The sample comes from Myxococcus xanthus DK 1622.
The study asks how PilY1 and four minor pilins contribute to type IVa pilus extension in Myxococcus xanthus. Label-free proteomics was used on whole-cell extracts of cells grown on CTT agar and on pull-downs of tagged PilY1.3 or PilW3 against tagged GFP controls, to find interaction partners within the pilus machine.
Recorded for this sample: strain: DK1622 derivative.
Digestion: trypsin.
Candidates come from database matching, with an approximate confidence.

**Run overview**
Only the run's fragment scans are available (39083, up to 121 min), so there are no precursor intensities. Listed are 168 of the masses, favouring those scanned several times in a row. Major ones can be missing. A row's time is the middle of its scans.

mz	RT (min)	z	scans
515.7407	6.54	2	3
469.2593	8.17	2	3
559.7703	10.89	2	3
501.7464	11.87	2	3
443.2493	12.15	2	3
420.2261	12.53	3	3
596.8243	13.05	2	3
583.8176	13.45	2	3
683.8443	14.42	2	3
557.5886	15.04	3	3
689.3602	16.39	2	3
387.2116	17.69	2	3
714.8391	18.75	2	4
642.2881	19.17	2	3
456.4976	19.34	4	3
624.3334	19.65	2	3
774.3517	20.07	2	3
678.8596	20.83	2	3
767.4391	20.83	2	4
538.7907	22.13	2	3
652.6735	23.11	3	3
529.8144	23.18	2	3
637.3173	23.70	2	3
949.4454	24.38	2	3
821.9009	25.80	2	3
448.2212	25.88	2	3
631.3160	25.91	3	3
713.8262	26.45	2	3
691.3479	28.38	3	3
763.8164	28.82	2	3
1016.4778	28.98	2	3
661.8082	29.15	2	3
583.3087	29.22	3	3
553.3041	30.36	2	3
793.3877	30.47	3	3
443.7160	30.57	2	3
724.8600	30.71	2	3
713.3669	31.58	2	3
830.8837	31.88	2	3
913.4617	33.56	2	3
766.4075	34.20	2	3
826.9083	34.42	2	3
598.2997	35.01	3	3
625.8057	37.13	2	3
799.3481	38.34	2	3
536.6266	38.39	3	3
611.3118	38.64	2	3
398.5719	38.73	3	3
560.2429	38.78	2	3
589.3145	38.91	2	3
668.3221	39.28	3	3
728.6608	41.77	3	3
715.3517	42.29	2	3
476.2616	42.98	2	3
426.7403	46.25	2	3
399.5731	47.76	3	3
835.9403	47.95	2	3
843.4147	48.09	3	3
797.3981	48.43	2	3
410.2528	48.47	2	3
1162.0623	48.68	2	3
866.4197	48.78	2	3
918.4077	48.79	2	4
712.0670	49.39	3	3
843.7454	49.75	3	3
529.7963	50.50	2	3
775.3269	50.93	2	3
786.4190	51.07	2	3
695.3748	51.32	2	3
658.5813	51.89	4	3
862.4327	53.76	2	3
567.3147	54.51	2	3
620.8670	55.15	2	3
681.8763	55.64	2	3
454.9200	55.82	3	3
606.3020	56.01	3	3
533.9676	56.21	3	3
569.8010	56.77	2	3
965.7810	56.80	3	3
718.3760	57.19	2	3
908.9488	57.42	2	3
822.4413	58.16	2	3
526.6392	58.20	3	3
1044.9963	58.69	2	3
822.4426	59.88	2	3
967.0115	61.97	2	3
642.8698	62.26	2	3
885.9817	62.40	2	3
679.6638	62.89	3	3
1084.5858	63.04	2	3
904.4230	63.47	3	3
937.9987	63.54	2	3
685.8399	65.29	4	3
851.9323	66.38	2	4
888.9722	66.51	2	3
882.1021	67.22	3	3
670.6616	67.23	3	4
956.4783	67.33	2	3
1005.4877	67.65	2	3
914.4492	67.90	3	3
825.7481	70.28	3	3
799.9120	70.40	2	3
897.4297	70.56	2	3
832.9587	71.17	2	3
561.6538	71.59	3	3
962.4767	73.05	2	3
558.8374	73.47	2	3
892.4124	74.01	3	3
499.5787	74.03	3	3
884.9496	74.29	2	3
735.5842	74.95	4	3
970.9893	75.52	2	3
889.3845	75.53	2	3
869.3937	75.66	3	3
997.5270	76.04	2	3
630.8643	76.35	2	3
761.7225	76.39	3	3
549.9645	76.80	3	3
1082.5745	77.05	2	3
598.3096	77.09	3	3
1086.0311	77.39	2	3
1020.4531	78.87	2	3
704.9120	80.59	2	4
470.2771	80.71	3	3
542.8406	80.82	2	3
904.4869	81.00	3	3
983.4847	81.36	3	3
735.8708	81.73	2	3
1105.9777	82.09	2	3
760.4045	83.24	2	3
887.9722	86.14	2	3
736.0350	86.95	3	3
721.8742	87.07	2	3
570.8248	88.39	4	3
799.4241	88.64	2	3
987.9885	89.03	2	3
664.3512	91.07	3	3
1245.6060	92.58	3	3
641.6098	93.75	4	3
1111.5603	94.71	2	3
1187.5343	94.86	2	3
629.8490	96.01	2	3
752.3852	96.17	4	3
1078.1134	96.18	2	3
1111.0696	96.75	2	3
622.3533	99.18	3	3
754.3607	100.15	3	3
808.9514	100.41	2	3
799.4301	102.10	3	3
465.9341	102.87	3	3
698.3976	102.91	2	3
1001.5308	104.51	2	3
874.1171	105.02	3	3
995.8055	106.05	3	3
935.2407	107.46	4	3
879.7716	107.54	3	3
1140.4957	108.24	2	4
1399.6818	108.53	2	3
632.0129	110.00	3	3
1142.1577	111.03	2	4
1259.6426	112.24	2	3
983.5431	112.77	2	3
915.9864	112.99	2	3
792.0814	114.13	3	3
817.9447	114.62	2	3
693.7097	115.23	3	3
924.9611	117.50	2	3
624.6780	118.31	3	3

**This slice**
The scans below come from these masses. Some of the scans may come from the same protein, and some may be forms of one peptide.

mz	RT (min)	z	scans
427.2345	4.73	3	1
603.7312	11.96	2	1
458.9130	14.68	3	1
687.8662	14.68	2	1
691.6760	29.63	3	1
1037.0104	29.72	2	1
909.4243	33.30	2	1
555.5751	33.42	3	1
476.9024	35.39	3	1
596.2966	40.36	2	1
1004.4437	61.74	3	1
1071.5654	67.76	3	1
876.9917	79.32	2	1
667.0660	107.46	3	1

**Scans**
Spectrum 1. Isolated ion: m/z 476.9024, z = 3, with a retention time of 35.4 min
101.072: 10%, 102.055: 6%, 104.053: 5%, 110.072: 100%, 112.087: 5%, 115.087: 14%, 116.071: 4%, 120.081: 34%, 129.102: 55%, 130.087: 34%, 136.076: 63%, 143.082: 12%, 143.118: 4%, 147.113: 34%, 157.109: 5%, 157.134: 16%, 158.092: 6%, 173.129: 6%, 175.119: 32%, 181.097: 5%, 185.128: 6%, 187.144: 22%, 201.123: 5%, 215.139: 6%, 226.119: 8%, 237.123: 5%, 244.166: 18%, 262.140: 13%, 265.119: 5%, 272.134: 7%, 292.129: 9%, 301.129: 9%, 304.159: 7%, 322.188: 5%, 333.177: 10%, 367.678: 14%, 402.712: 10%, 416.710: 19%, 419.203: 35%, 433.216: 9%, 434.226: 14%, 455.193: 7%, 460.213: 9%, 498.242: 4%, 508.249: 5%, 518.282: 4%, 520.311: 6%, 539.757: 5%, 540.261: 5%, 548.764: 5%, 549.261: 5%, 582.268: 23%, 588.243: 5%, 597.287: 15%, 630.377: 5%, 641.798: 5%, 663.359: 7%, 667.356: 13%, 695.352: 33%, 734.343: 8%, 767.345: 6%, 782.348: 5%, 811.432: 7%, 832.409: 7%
Leading candidate: RFN(+0.98)YLHYTADK (prob. 90%)
From: Molybdopterin oxidoreductase, iron-sulfur binding subunit (MXAN_6079, Q1CZF9)
Fragment annotation:
mz,ion
110.072,imm(H)
112.087,imm(R-NH3)
120.081,imm(F)
129.102,y(1)-H2O
130.087,y(1)-NH3
136.076,imm(Y)
147.113,y(1)
237.123,int. YT-CO
262.140,y(2)
265.119,int. YT
301.129,int. HY
333.177,y(3)
367.678,y(6) 2+
416.710,b(6) 2+
419.203,b(3)
434.226,y(4)
498.242,b(7) 2+
539.757,b(8)-H2O 2+
540.261,b(8)-H2O 2+ 13C
548.764,b(8) 2+
549.261,b(8) 2+ 13C
582.268,b(4)
597.287,y(5)
641.798,b(10) 2+
667.356,a(5)
695.352,b(5)
734.343,y(6)
832.409,b(6)

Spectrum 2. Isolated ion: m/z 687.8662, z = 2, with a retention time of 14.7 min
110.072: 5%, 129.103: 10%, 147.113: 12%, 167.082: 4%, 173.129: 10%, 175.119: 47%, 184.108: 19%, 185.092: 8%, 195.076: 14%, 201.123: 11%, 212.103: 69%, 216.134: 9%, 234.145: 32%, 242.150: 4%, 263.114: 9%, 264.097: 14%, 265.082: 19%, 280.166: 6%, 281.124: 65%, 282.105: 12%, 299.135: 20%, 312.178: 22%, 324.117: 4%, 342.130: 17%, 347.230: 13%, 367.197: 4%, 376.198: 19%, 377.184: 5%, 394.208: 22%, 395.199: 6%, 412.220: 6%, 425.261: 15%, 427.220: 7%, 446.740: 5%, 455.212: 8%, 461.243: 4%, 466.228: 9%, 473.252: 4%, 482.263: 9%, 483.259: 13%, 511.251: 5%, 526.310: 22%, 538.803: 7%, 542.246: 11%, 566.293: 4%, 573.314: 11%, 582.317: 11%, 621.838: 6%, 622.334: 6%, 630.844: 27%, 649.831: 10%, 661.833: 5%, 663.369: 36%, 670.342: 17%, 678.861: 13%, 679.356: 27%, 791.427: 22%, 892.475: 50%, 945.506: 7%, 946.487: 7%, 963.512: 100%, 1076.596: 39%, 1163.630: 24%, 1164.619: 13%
Leading candidate: NPSIATQHTLHR (prob. 99%)
From: Molybdopterin oxidoreductase, iron-sulfur binding subunit (MXAN_6079, Q1CZF9)
Fragment annotation:
mz,ion
110.072,imm(H)
167.082,int. PS-H2O
173.129,int. SI-CO
175.119,y(1)
184.108,a(2)
185.092,int. PS
195.076,b(2)-NH3
201.123,int. SI
212.103,b(2)
281.124,b(3)-H2O
282.105,b(3)-NH3
299.135,b(3)
312.178,y(2)
394.208,b(4)-H2O
412.220,b(4)
425.261,y(3)
446.740,y(7) 2+
466.228,b(5)-NH3
473.252,y(8)-H2O 2+
482.263,y(8) 2+
483.259,b(5)
526.310,y(4)
538.803,y(9) 2+
566.293,b(6)-H2O
573.314,y(10)-H2O 2+
582.317,y(10) 2+
621.838,y(11)-H2O 2+
622.334,y(11)-NH3 2+
630.844,y(11) 2+
663.369,y(5)
678.861,p-H2O 2+
679.356,p-NH3 2+
791.427,y(6)
892.475,y(7)
945.506,y(8)-H2O
946.487,y(8)-NH3
963.512,y(8)
1076.596,y(9)
1163.630,y(10)

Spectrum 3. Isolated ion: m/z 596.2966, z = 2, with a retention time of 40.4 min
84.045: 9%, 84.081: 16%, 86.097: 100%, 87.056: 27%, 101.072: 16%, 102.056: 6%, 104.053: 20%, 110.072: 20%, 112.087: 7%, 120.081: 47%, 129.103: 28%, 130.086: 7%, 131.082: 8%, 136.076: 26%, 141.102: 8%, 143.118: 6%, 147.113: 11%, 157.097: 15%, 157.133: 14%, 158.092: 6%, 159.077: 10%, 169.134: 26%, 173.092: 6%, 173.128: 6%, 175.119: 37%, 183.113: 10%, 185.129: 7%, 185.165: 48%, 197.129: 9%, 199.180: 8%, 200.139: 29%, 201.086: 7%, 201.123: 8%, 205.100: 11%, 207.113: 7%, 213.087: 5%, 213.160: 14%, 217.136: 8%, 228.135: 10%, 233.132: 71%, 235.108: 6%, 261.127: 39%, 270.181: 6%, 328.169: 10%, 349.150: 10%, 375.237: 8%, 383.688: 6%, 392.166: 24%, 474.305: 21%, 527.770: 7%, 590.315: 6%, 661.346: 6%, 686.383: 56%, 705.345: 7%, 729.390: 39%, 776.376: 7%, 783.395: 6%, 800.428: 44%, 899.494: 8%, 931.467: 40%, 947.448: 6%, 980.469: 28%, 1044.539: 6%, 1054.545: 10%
Leading candidate: M(+15.99)LMNPDVTVR (prob. 99%)
From: Molybdopterin oxidoreductase, iron-sulfur binding subunit (MXAN_6079, Q1CZF9)
Fragment annotation:
mz,ion
86.097,imm(L/I)
87.056,imm(N)
104.053,imm(M)
112.087,imm(R-NH3)
158.092,y(1)-NH3
173.128,int. VT-CO
175.119,y(1)
183.113,int. VT-H2O
197.129,b(2)-CH4SO
201.123,int. VT
213.087,int. PD
233.132,a(2)
261.127,b(2)
328.169,b(3)-CH4SO
375.237,y(3)
392.166,b(3)
474.305,y(4)
686.383,y(6)
783.395,y(7)-NH3
800.428,y(7)
931.467,y(8)

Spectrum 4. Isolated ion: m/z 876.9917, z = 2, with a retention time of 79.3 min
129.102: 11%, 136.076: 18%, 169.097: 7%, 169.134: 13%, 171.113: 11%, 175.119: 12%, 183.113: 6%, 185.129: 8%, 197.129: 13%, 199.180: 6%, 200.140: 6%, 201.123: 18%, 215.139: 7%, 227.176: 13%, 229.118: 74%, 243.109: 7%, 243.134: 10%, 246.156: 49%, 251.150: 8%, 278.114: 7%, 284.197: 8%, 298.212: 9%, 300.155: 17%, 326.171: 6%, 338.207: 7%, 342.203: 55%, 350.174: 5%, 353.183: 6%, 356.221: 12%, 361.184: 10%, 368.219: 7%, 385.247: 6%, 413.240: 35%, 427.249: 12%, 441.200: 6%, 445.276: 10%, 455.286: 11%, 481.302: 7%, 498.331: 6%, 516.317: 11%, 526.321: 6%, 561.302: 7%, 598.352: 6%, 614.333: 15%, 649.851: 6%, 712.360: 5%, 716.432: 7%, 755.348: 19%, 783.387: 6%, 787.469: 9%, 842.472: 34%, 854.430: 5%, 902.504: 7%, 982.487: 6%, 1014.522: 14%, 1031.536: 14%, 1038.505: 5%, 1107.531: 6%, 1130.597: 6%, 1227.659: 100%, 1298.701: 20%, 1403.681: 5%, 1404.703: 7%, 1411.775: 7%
Leading candidate: VEILAPVEDASLAAQVK (prob. 99%)
From: Polyphosphate kinase (ppk, Q1DG84)
Fragment annotation:
mz,ion
129.102,y(1)-H2O
169.097,int. AP
169.134,int. PV-CO
185.129,int. LA
197.129,int. PV
199.180,int. IL-CO
201.123,a(2)
215.139,int. EI-CO
227.176,int. IL
229.118,b(2)
243.134,int. EI
298.212,int. ILA
326.171,int. PVE
338.207,int. EIL-H2O
342.203,b(3)
356.221,int. EIL
441.200,int. PVED
445.276,y(4)
455.286,b(4)
498.331,a(5)
516.317,y(5)
526.321,b(5)
614.333,y(12) 2+
649.851,y(13) 2+
716.432,y(7)
787.469,y(8)
902.504,y(9)
1014.522,y(10)-NH3
1031.536,y(10)
1130.597,y(11)
1227.659,y(12)
1298.701,y(13)
1411.775,y(14)
Further peaks fit a co-eluting peptide: HLFGEGNPSVSVYNLGDPALTVDAR, 3+, precursor 876.77. Ions: y(1) 175.119, y(2) 246.156, b(2) 251.150, y(3) 361.184, y(5) 561.302, b(7) 755.348, y(8) 842.472, b(10) 1038.505

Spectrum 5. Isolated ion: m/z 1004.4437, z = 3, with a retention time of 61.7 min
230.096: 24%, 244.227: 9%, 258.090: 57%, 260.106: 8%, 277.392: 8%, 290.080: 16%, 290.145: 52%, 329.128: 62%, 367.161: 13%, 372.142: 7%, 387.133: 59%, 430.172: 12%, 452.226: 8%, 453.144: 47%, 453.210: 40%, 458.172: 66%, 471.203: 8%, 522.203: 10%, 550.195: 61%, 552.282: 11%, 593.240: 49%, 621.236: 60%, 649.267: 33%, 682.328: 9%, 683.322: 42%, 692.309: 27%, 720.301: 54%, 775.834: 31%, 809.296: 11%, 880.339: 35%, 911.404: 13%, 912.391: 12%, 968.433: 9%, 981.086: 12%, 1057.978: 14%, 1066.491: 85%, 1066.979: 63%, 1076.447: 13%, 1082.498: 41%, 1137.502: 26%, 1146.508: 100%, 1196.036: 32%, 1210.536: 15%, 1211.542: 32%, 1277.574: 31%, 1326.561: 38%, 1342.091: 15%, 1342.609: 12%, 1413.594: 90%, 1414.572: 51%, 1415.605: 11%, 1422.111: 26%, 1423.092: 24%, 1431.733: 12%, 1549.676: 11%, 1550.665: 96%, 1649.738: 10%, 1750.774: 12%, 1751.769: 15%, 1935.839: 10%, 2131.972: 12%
Leading candidate: APC(+57.02)EYVC(+57.02)PVNATVHSDEGLNDMVYN(+0.98)R (prob. 90%)
From: Molybdopterin oxidoreductase, iron-sulfur binding subunit (MXAN_6079, Q1CZF9)
Fragment annotation:
mz,ion
230.096,int. PC(+57.02)-CO
258.090,int. PC(+57.02)
260.106,int. VC(+57.02)
290.080,int. C(+57.02)E
290.145,y(2)
329.128,b(3)
387.133,int. PC(+57.02)E
453.144,int. C(+57.02)EY
453.210,y(3)
458.172,b(4)
471.203,int. C(+57.02)PVN
550.195,int. PC(+57.02)EY
552.282,y(4)
593.240,a(5)
621.236,b(5)
649.267,int. PC(+57.02)EYV
683.322,y(5)
692.309,a(6)
720.301,b(6)
775.834,y(13) 2+
809.296,int. PC(+57.02)EYVC(+57.02)
880.339,b(7)
911.404,y(16) 2+
912.391,y(7)
968.433,y(17) 2+
1057.978,y(19)-NH3 2+
1066.491,y(19) 2+
1076.447,b(9)
1082.498,y(9)
1137.502,y(20)-H2O 2+
1146.508,y(20) 2+
1196.036,y(21) 2+
1211.542,y(10)
1277.574,y(22) 2+
1326.561,y(11)
1342.091,y(23) 2+
1413.594,y(12)
1422.111,y(24) 2+
1550.665,y(13)
1649.738,y(14)
1750.774,y(15)
1751.769,y(15) 13C
1935.839,y(17)
2131.972,y(19)

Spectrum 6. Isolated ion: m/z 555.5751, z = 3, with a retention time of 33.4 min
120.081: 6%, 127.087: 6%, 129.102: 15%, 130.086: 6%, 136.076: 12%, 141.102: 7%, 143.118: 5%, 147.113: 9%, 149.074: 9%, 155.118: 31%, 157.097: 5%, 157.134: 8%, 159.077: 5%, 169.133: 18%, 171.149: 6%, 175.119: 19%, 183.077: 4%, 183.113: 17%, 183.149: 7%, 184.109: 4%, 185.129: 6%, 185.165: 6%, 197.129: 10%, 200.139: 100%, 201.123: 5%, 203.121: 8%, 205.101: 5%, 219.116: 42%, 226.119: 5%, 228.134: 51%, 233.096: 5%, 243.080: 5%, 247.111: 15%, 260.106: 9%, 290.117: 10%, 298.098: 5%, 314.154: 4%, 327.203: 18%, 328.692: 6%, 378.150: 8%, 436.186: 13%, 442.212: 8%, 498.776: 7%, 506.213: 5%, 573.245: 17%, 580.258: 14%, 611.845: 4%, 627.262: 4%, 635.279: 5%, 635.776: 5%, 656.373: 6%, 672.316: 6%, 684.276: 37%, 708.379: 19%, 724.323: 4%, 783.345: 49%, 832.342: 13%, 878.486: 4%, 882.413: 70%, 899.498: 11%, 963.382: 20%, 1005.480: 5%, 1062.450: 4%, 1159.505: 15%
Leading candidate: M(+15.99)VMQPVMC(+57.02)VHC(+57.02)EK (prob. 95%)
From: Molybdopterin oxidoreductase, iron-sulfur binding subunit (MXAN_6079, Q1CZF9)
Fragment annotation:
mz,ion
129.102,y(1)-H2O
130.086,y(1)-NH3
147.113,y(1)
183.113,b(2)-CH4SO
219.116,a(2)
247.111,b(2)
314.154,b(3)-CH4SO
378.150,b(3)
436.186,y(3)
442.212,b(4)-CH4SO
506.213,b(4)
573.245,y(4)
580.258,y(9) 2+
635.279,y(10)-H2O 2+
635.776,y(10)-NH3 2+
672.316,y(5)
724.323,int. PVMC(+57.02)VH
832.342,y(6)
963.382,y(7)
1062.450,y(8)
1159.505,y(9)

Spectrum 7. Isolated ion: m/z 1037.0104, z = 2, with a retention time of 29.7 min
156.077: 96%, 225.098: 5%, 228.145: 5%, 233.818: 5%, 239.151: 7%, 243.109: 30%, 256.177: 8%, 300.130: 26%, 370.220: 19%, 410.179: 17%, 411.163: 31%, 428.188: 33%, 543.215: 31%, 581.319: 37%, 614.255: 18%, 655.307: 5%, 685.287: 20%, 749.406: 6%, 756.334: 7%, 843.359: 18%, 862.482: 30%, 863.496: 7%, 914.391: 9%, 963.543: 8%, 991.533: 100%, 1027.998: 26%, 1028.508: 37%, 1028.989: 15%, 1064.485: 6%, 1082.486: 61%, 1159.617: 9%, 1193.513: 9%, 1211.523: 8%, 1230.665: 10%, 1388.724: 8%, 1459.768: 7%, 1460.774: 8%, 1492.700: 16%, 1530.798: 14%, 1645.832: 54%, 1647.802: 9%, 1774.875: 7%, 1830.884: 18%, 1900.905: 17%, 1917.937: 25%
Leading candidate: VRNPNPALEPAASAAAN(+0.98)QGSH (prob. 99%)
From: Molybdopterin oxidoreductase, iron-sulfur binding subunit (MXAN_6079, Q1CZF9)
Fragment annotation:
mz,ion
156.077,y(1)
225.098,y(2)-H2O
239.151,b(2)-NH3
243.109,y(2)
256.177,b(2)
300.130,y(3)
370.220,b(3)
410.179,y(4)-H2O
411.163,y(4)-NH3
428.188,y(4)
543.215,y(5)
581.319,b(5)
614.255,y(6)
685.287,y(7)
749.406,b(7)
756.334,y(8)
843.359,y(9)
862.482,b(8)
914.391,y(10)
963.543,a(9)
991.533,b(9)
1027.998,p-H2O 2+
1028.508,p-NH3 2+
1064.485,y(12)-H2O
1082.486,y(12)
1159.617,b(11)
1193.513,y(13)-H2O
1211.523,y(13)
1230.665,b(12)
1388.724,b(14)
1459.768,b(15)
1460.774,b(15) 13C
1492.700,y(16)
1530.798,b(16)
1645.832,b(17)
1900.905,b(20)-NH3
1917.937,b(20)

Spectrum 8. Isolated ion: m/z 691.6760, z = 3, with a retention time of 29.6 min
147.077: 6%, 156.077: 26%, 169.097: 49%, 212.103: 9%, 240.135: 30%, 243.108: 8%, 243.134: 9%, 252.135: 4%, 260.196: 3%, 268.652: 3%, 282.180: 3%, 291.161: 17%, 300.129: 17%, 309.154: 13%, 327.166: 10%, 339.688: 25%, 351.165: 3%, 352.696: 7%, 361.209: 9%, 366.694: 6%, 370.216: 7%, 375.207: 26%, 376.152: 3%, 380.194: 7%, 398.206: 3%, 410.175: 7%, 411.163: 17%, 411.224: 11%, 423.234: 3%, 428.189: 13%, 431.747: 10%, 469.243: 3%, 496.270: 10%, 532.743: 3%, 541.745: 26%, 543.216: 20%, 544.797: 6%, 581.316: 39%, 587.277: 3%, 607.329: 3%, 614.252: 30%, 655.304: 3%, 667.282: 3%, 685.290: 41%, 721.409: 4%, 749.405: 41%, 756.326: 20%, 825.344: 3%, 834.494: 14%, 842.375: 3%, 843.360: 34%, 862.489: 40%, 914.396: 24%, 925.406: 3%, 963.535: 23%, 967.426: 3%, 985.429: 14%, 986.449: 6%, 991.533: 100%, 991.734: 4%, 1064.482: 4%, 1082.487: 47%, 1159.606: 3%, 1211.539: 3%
Same neutral mass as scan 7, at another charge and at about the same time. Recurring here: scan 7's y(5), y(6), y(7), y(8), y(9), y(10), y(12) and y(13).
Leading candidate: VRNPNPALEPAASAAAN(+0.98)QGSH (prob. 99%)
From: Molybdopterin oxidoreductase, iron-sulfur binding subunit (MXAN_6079, Q1CZF9)
Fragment annotation:
mz,ion
156.077,y(1)
169.097,int. PA
212.103,int. NP
240.135,int. PAA
243.108,y(2)
243.134,int. LE
282.180,int. PAL
291.161,b(5) 2+
300.129,y(3)
309.154,int. PNP
327.166,int. PAAS
339.688,b(6) 2+
366.694,b(7)-NH3 2+
370.216,b(3)
375.207,b(7) 2+
380.194,int. PNPA
398.206,int. PAASA
410.175,y(4)-H2O
411.163,y(4)-NH3
411.224,int. PALE
423.234,b(8)-NH3 2+
428.189,y(4)
431.747,b(8) 2+
469.243,int. PAASAA
496.270,b(9) 2+
532.743,y(12)-H2O 2+
541.745,y(12) 2+
543.216,y(5)
544.797,b(10) 2+
581.316,b(5)
614.252,y(6)
667.282,y(7)-H2O
685.290,y(7)
721.409,a(7)
749.405,b(7)
756.326,y(8)
825.344,y(9)-H2O
834.494,a(8)
843.360,y(9)
862.489,b(8)
914.396,y(10)
963.535,a(9)
967.426,y(11)-H2O
985.429,y(11)
991.533,b(9)
1064.482,y(12)-H2O
1082.487,y(12)
1211.539,y(13)

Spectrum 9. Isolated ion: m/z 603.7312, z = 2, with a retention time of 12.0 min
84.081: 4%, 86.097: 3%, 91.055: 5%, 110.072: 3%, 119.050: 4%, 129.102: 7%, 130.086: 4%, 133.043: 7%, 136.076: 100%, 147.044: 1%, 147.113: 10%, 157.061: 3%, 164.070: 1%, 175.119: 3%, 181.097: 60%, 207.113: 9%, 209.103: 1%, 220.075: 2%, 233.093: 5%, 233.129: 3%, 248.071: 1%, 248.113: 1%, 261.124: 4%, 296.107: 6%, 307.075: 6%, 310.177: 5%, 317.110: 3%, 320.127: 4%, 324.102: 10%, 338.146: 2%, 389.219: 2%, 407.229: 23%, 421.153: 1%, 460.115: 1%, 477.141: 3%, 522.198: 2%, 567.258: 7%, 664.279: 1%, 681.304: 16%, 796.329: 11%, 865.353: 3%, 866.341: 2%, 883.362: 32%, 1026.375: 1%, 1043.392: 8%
Leading candidate: YC(+57.02)SN(+0.98)NC(+57.02)PYK (prob. 98%)
From: Molybdopterin oxidoreductase, iron-sulfur binding subunit (MXAN_6079, Q1CZF9)
Fragment annotation:
mz,ion
84.081,imm(K-NH3)
129.102,y(1)-H2O
130.086,y(1)-NH3
133.043,imm(C(cam))
136.076,imm(Y)
147.113,y(1)
220.075,int. C(+57.02)S-CO
233.129,int. PY-CO
248.071,int. C(+57.02)S
261.124,int. PY
296.107,a(2)
310.177,y(2)
317.110,int. SN(+0.98)N
324.102,b(2)
389.219,y(3)-H2O
407.229,y(3)
421.153,int. C(+57.02)PY
477.141,int. C(+57.02)SN(+0.98)N
522.198,y(8) 2+
567.258,y(4)
664.279,y(5)-NH3
681.304,y(5)
796.329,y(6)
865.353,y(7)-H2O
866.341,y(7)-NH3
883.362,y(7)
1026.375,y(8)-NH3
1043.392,y(8)

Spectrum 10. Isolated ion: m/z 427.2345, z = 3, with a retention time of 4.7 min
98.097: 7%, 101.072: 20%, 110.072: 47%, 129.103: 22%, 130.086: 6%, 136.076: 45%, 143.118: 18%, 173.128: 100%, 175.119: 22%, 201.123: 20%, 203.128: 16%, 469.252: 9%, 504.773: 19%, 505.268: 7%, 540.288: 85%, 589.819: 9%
Leading candidate: TVAAHTAERPAR (prob. 90%)
From: Polyphosphate kinase (ppk, Q1DG84)
Fragment annotation:
mz,ion
110.072,imm(H)
173.128,a(2)
175.119,y(1)
201.123,b(2)
469.252,b(9) 2+
504.773,y(9) 2+
540.288,y(10) 2+
589.819,y(11) 2+

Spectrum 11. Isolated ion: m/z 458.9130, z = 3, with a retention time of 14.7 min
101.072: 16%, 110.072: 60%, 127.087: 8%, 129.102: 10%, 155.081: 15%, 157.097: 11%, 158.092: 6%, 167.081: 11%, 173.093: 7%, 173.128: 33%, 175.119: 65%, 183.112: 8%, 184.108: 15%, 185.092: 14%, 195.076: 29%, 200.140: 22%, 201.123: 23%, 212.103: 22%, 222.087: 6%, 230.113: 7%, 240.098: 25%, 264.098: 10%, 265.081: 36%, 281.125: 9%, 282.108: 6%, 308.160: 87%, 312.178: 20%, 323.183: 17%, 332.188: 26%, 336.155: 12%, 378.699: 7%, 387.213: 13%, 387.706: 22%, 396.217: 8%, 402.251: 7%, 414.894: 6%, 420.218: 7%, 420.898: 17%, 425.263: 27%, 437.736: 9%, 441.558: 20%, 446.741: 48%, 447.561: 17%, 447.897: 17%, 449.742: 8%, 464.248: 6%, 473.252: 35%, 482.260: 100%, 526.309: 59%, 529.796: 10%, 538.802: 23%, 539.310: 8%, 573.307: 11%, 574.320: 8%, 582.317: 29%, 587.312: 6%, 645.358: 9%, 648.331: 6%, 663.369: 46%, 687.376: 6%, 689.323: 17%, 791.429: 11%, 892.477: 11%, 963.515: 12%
The same neutral mass as scan 2, at another charge and at about the same time. The peaks in common include that scan's y(5), y(6), y(7), y(7) 2+, y(8), y(8) 2+, y(9) 2+ and y(10) 2+.
Leading candidate: NPSIATQHTLHR (prob. 99%)
From: Molybdopterin oxidoreductase, iron-sulfur binding subunit (MXAN_6079, Q1CZF9)
Fragment annotation:
mz,ion
101.072,imm(Q)
110.072,imm(H)
155.081,int. AT-H2O
157.097,int. PS-CO
158.092,y(1)-NH3
167.081,int. PS-H2O
173.093,int. AT
173.128,int. SI-CO
175.119,y(1)
183.112,int. SI-H2O
184.108,a(2)
185.092,int. PS
195.076,b(2)-NH3
201.123,int. SI
212.103,b(2)
230.113,int. TQ
281.125,b(3)-H2O
282.108,b(3)-NH3
312.178,y(2)
323.183,y(5)-H2O 2+
332.188,y(5) 2+
387.213,y(6)-H2O 2+
387.706,y(6)-NH3 2+
396.217,y(6) 2+
420.898,y(11) 3+
425.263,y(3)
437.736,y(7)-H2O 2+
446.741,y(7) 2+
473.252,y(8)-H2O 2+
482.260,y(8) 2+
526.309,y(4)
529.796,y(9)-H2O 2+
538.802,y(9) 2+
573.307,y(10)-H2O 2+
582.317,y(10) 2+
645.358,y(5)-H2O
663.369,y(5)
791.429,y(6)
892.477,y(7)
963.515,y(8)

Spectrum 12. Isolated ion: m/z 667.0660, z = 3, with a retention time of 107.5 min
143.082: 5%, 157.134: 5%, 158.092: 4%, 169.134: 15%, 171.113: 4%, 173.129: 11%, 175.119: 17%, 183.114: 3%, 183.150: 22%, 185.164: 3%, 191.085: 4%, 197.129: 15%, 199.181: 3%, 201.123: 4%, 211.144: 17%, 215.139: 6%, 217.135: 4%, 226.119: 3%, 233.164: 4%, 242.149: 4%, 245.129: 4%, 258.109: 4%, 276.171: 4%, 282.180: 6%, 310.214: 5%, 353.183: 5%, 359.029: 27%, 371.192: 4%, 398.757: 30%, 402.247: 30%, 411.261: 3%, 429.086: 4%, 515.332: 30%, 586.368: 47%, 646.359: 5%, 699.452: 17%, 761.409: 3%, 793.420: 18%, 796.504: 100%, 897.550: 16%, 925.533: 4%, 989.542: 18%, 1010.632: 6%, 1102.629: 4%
Leading candidate: FKEQIFPVLTPLAIGLGR (prob. 99%)
From: Polyphosphate kinase (ppk, Q1DG84)
Fragment annotation:
mz,ion
158.092,y(1)-NH3
169.134,int. PV-CO
171.113,int. IG
175.119,y(1)
183.150,int. PL-CO
197.129,int. PV
211.144,int. PL
215.139,int. LT
217.135,int. FP-CO
242.149,int. QI
245.129,int. FP
258.109,int. EQ
276.171,b(2)
282.180,int. PLA
310.214,int. PVL
353.183,int. EQI-H2O
371.192,int. EQI
398.757,y(8) 2+
402.247,y(4)
411.261,int. PVLT
515.332,y(5)
586.368,y(6)
646.359,b(5)
699.452,y(7)
793.420,b(6)
796.504,y(8)
897.550,y(9)
989.542,b(8)
1010.632,y(10)
1102.629,b(9)

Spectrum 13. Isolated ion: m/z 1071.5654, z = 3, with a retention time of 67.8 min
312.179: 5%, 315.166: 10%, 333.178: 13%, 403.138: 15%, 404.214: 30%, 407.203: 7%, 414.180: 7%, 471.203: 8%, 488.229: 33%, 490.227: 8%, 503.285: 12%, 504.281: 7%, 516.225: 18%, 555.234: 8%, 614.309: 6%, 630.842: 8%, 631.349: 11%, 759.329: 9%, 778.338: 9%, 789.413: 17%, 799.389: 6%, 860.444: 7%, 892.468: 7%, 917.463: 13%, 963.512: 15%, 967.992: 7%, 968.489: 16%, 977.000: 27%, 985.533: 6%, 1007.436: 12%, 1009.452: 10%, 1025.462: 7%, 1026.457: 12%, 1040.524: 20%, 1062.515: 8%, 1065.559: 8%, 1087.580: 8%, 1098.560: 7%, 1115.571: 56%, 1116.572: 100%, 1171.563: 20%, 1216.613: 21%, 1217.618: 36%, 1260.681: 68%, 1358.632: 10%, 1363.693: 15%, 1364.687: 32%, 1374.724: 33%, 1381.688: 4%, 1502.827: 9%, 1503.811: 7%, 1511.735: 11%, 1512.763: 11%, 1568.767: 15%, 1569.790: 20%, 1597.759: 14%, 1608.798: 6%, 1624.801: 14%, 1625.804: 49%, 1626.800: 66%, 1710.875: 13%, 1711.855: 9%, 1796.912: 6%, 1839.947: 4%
Compared with scan 2, the neutral mass is about 1837.96 Da heavier. Recurring here: that scan's y(2), y(7), y(8) and y(11) 2+.
Leading candidate: MENRPLALDMPLSELKNPSIATQHTLHR (prob. 90%)
From: Molybdopterin oxidoreductase, iron-sulfur binding subunit (MXAN_6079, Q1CZF9)
Fragment annotation:
mz,ion
312.179,y(2)
630.842,y(11) 2+
631.349,y(11) 2+ 13C
799.389,b(14) 2+
892.468,y(7)
963.512,y(8)
967.992,b(17)-H2O 2+
968.489,b(17)-NH3 2+
977.000,b(17) 2+
1040.524,b(9)
1065.559,p-H2O 3+
1116.572,b(20)-H2O 2+
1171.563,b(10)
1260.681,y(11)
1363.693,b(12)-H2O
1364.687,b(12)-NH3
1374.724,y(12)
1381.688,b(12)
1502.827,y(13)
1597.759,b(14)
1710.875,b(15)
Further peaks fit a co-eluting peptide: AGGC(+57.02)GIGGFFTPTGAGTQVAEGK, 2+, precursor 1070.51. Ions: y(3) 333.178, b(5) 403.138, y(4) 404.214, y(5) 503.285, b(6) 516.225, y(8) 789.413, y(9) 860.444, y(10) 917.463, y(12) 1115.571, y(13) 1216.613, y(17) 1624.801

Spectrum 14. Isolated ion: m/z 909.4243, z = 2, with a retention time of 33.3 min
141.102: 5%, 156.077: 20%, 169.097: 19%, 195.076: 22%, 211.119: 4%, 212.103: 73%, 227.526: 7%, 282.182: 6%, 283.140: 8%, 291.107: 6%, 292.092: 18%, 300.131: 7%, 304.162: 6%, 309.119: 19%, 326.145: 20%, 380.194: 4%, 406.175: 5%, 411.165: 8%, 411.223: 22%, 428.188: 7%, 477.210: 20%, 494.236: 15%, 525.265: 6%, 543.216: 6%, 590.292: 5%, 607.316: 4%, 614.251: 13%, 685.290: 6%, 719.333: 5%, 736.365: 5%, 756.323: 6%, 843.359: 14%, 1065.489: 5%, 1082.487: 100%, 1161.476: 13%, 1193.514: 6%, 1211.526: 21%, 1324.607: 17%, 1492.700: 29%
Against scan 8, this peptide measures about 255.17 Da lighter. The peaks in common include that scan's y(4), y(5), y(6), y(7), y(8), y(9), y(12) and y(13). Shifted by that mass: that scan's b(5) to 326.145 (b(3) here), b(7) to 494.236 (b(5) here), b(8) to 607.316 (b(6) here), b(9) to 736.365 (b(7) here).
Leading candidate: NPNPALEPAASAAAN(+0.98)QGSH (prob. 99%)
From: Molybdopterin oxidoreductase, iron-sulfur binding subunit (MXAN_6079, Q1CZF9)
Fragment annotation:
mz,ion
141.102,int. PA-CO
156.077,y(1)
169.097,int. PA
195.076,b(2)-NH3
212.103,b(2)
282.182,int. PAL
283.140,int. NPA
300.131,y(3)
309.119,b(3)-NH3
326.145,b(3)
380.194,int. PNPA
406.175,b(4)-NH3
411.165,y(4)-NH3
411.223,int. PALE
428.188,y(4)
477.210,b(5)-NH3
494.236,b(5)
543.216,y(5)
590.292,b(6)-NH3
607.316,b(6)
614.251,y(6)
685.290,y(7)
719.333,b(7)-NH3
736.365,b(7)
756.323,y(8)
843.359,y(9)
1082.487,y(12)
1193.514,y(13)-H2O
1211.526,y(13)
1324.607,y(14)
1492.700,y(16)

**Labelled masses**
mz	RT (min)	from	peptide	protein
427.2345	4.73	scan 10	TVAAHTAERPAR	ppk
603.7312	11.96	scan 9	YC(+57.02)SN(+0.98)NC(+57.02)PYK	Molybdopterin oxidoreductase, iron-sulfur binding subunit (Q1CZF9)
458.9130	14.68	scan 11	NPSIATQHTLHR	Molybdopterin oxidoreductase, iron-sulfur binding subunit (Q1CZF9)
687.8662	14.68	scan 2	NPSIATQHTLHR	Molybdopterin oxidoreductase, iron-sulfur binding subunit (Q1CZF9)
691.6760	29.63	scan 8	VRNPNPALEPAASAAAN(+0.98)QGSH	Molybdopterin oxidoreductase, iron-sulfur binding subunit (Q1CZF9)
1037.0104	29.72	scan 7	VRNPNPALEPAASAAAN(+0.98)QGSH	Molybdopterin oxidoreductase, iron-sulfur binding subunit (Q1CZF9)
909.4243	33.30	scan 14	NPNPALEPAASAAAN(+0.98)QGSH	Molybdopterin oxidoreductase, iron-sulfur binding subunit (Q1CZF9)
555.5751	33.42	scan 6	M(+15.99)VMQPVMC(+57.02)VHC(+57.02)EK	Molybdopterin oxidoreductase, iron-sulfur binding subunit (Q1CZF9)
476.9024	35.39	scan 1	RFN(+0.98)YLHYTADK	Molybdopterin oxidoreductase, iron-sulfur binding subunit (Q1CZF9)
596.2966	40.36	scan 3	M(+15.99)LMNPDVTVR	Molybdopterin oxidoreductase, iron-sulfur binding subunit (Q1CZF9)
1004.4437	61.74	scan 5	APC(+57.02)EYVC(+57.02)PVNATVHSDEGLNDMVYN(+0.98)R	Molybdopterin oxidoreductase, iron-sulfur binding subunit (Q1CZF9)
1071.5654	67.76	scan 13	MENRPLALDMPLSELKNPSIATQHTLHR	Molybdopterin oxidoreductase, iron-sulfur binding subunit (Q1CZF9)
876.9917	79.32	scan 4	VEILAPVEDASLAAQVK	ppk
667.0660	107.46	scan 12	FKEQIFPVLTPLAIGLGR	ppk

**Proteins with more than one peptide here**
- Scans 1, 2, 3, 5, 6, 7, 8, 9, 11, 13 and 14: 9 peptides of Molybdopterin oxidoreductase, iron-sulfur binding subunit (MXAN_6079, Q1CZF9). These scans cover residues 763-790, 877-915, 921-929, 932-942, 948-957 and 1044-1064 of its 1064 residues.
- Scans 4, 10 and 12: 3 peptides of Polyphosphate kinase (ppk, Q1DG84). These scans cover residues 156-173, 546-557 and 647-663 of its 720 residues.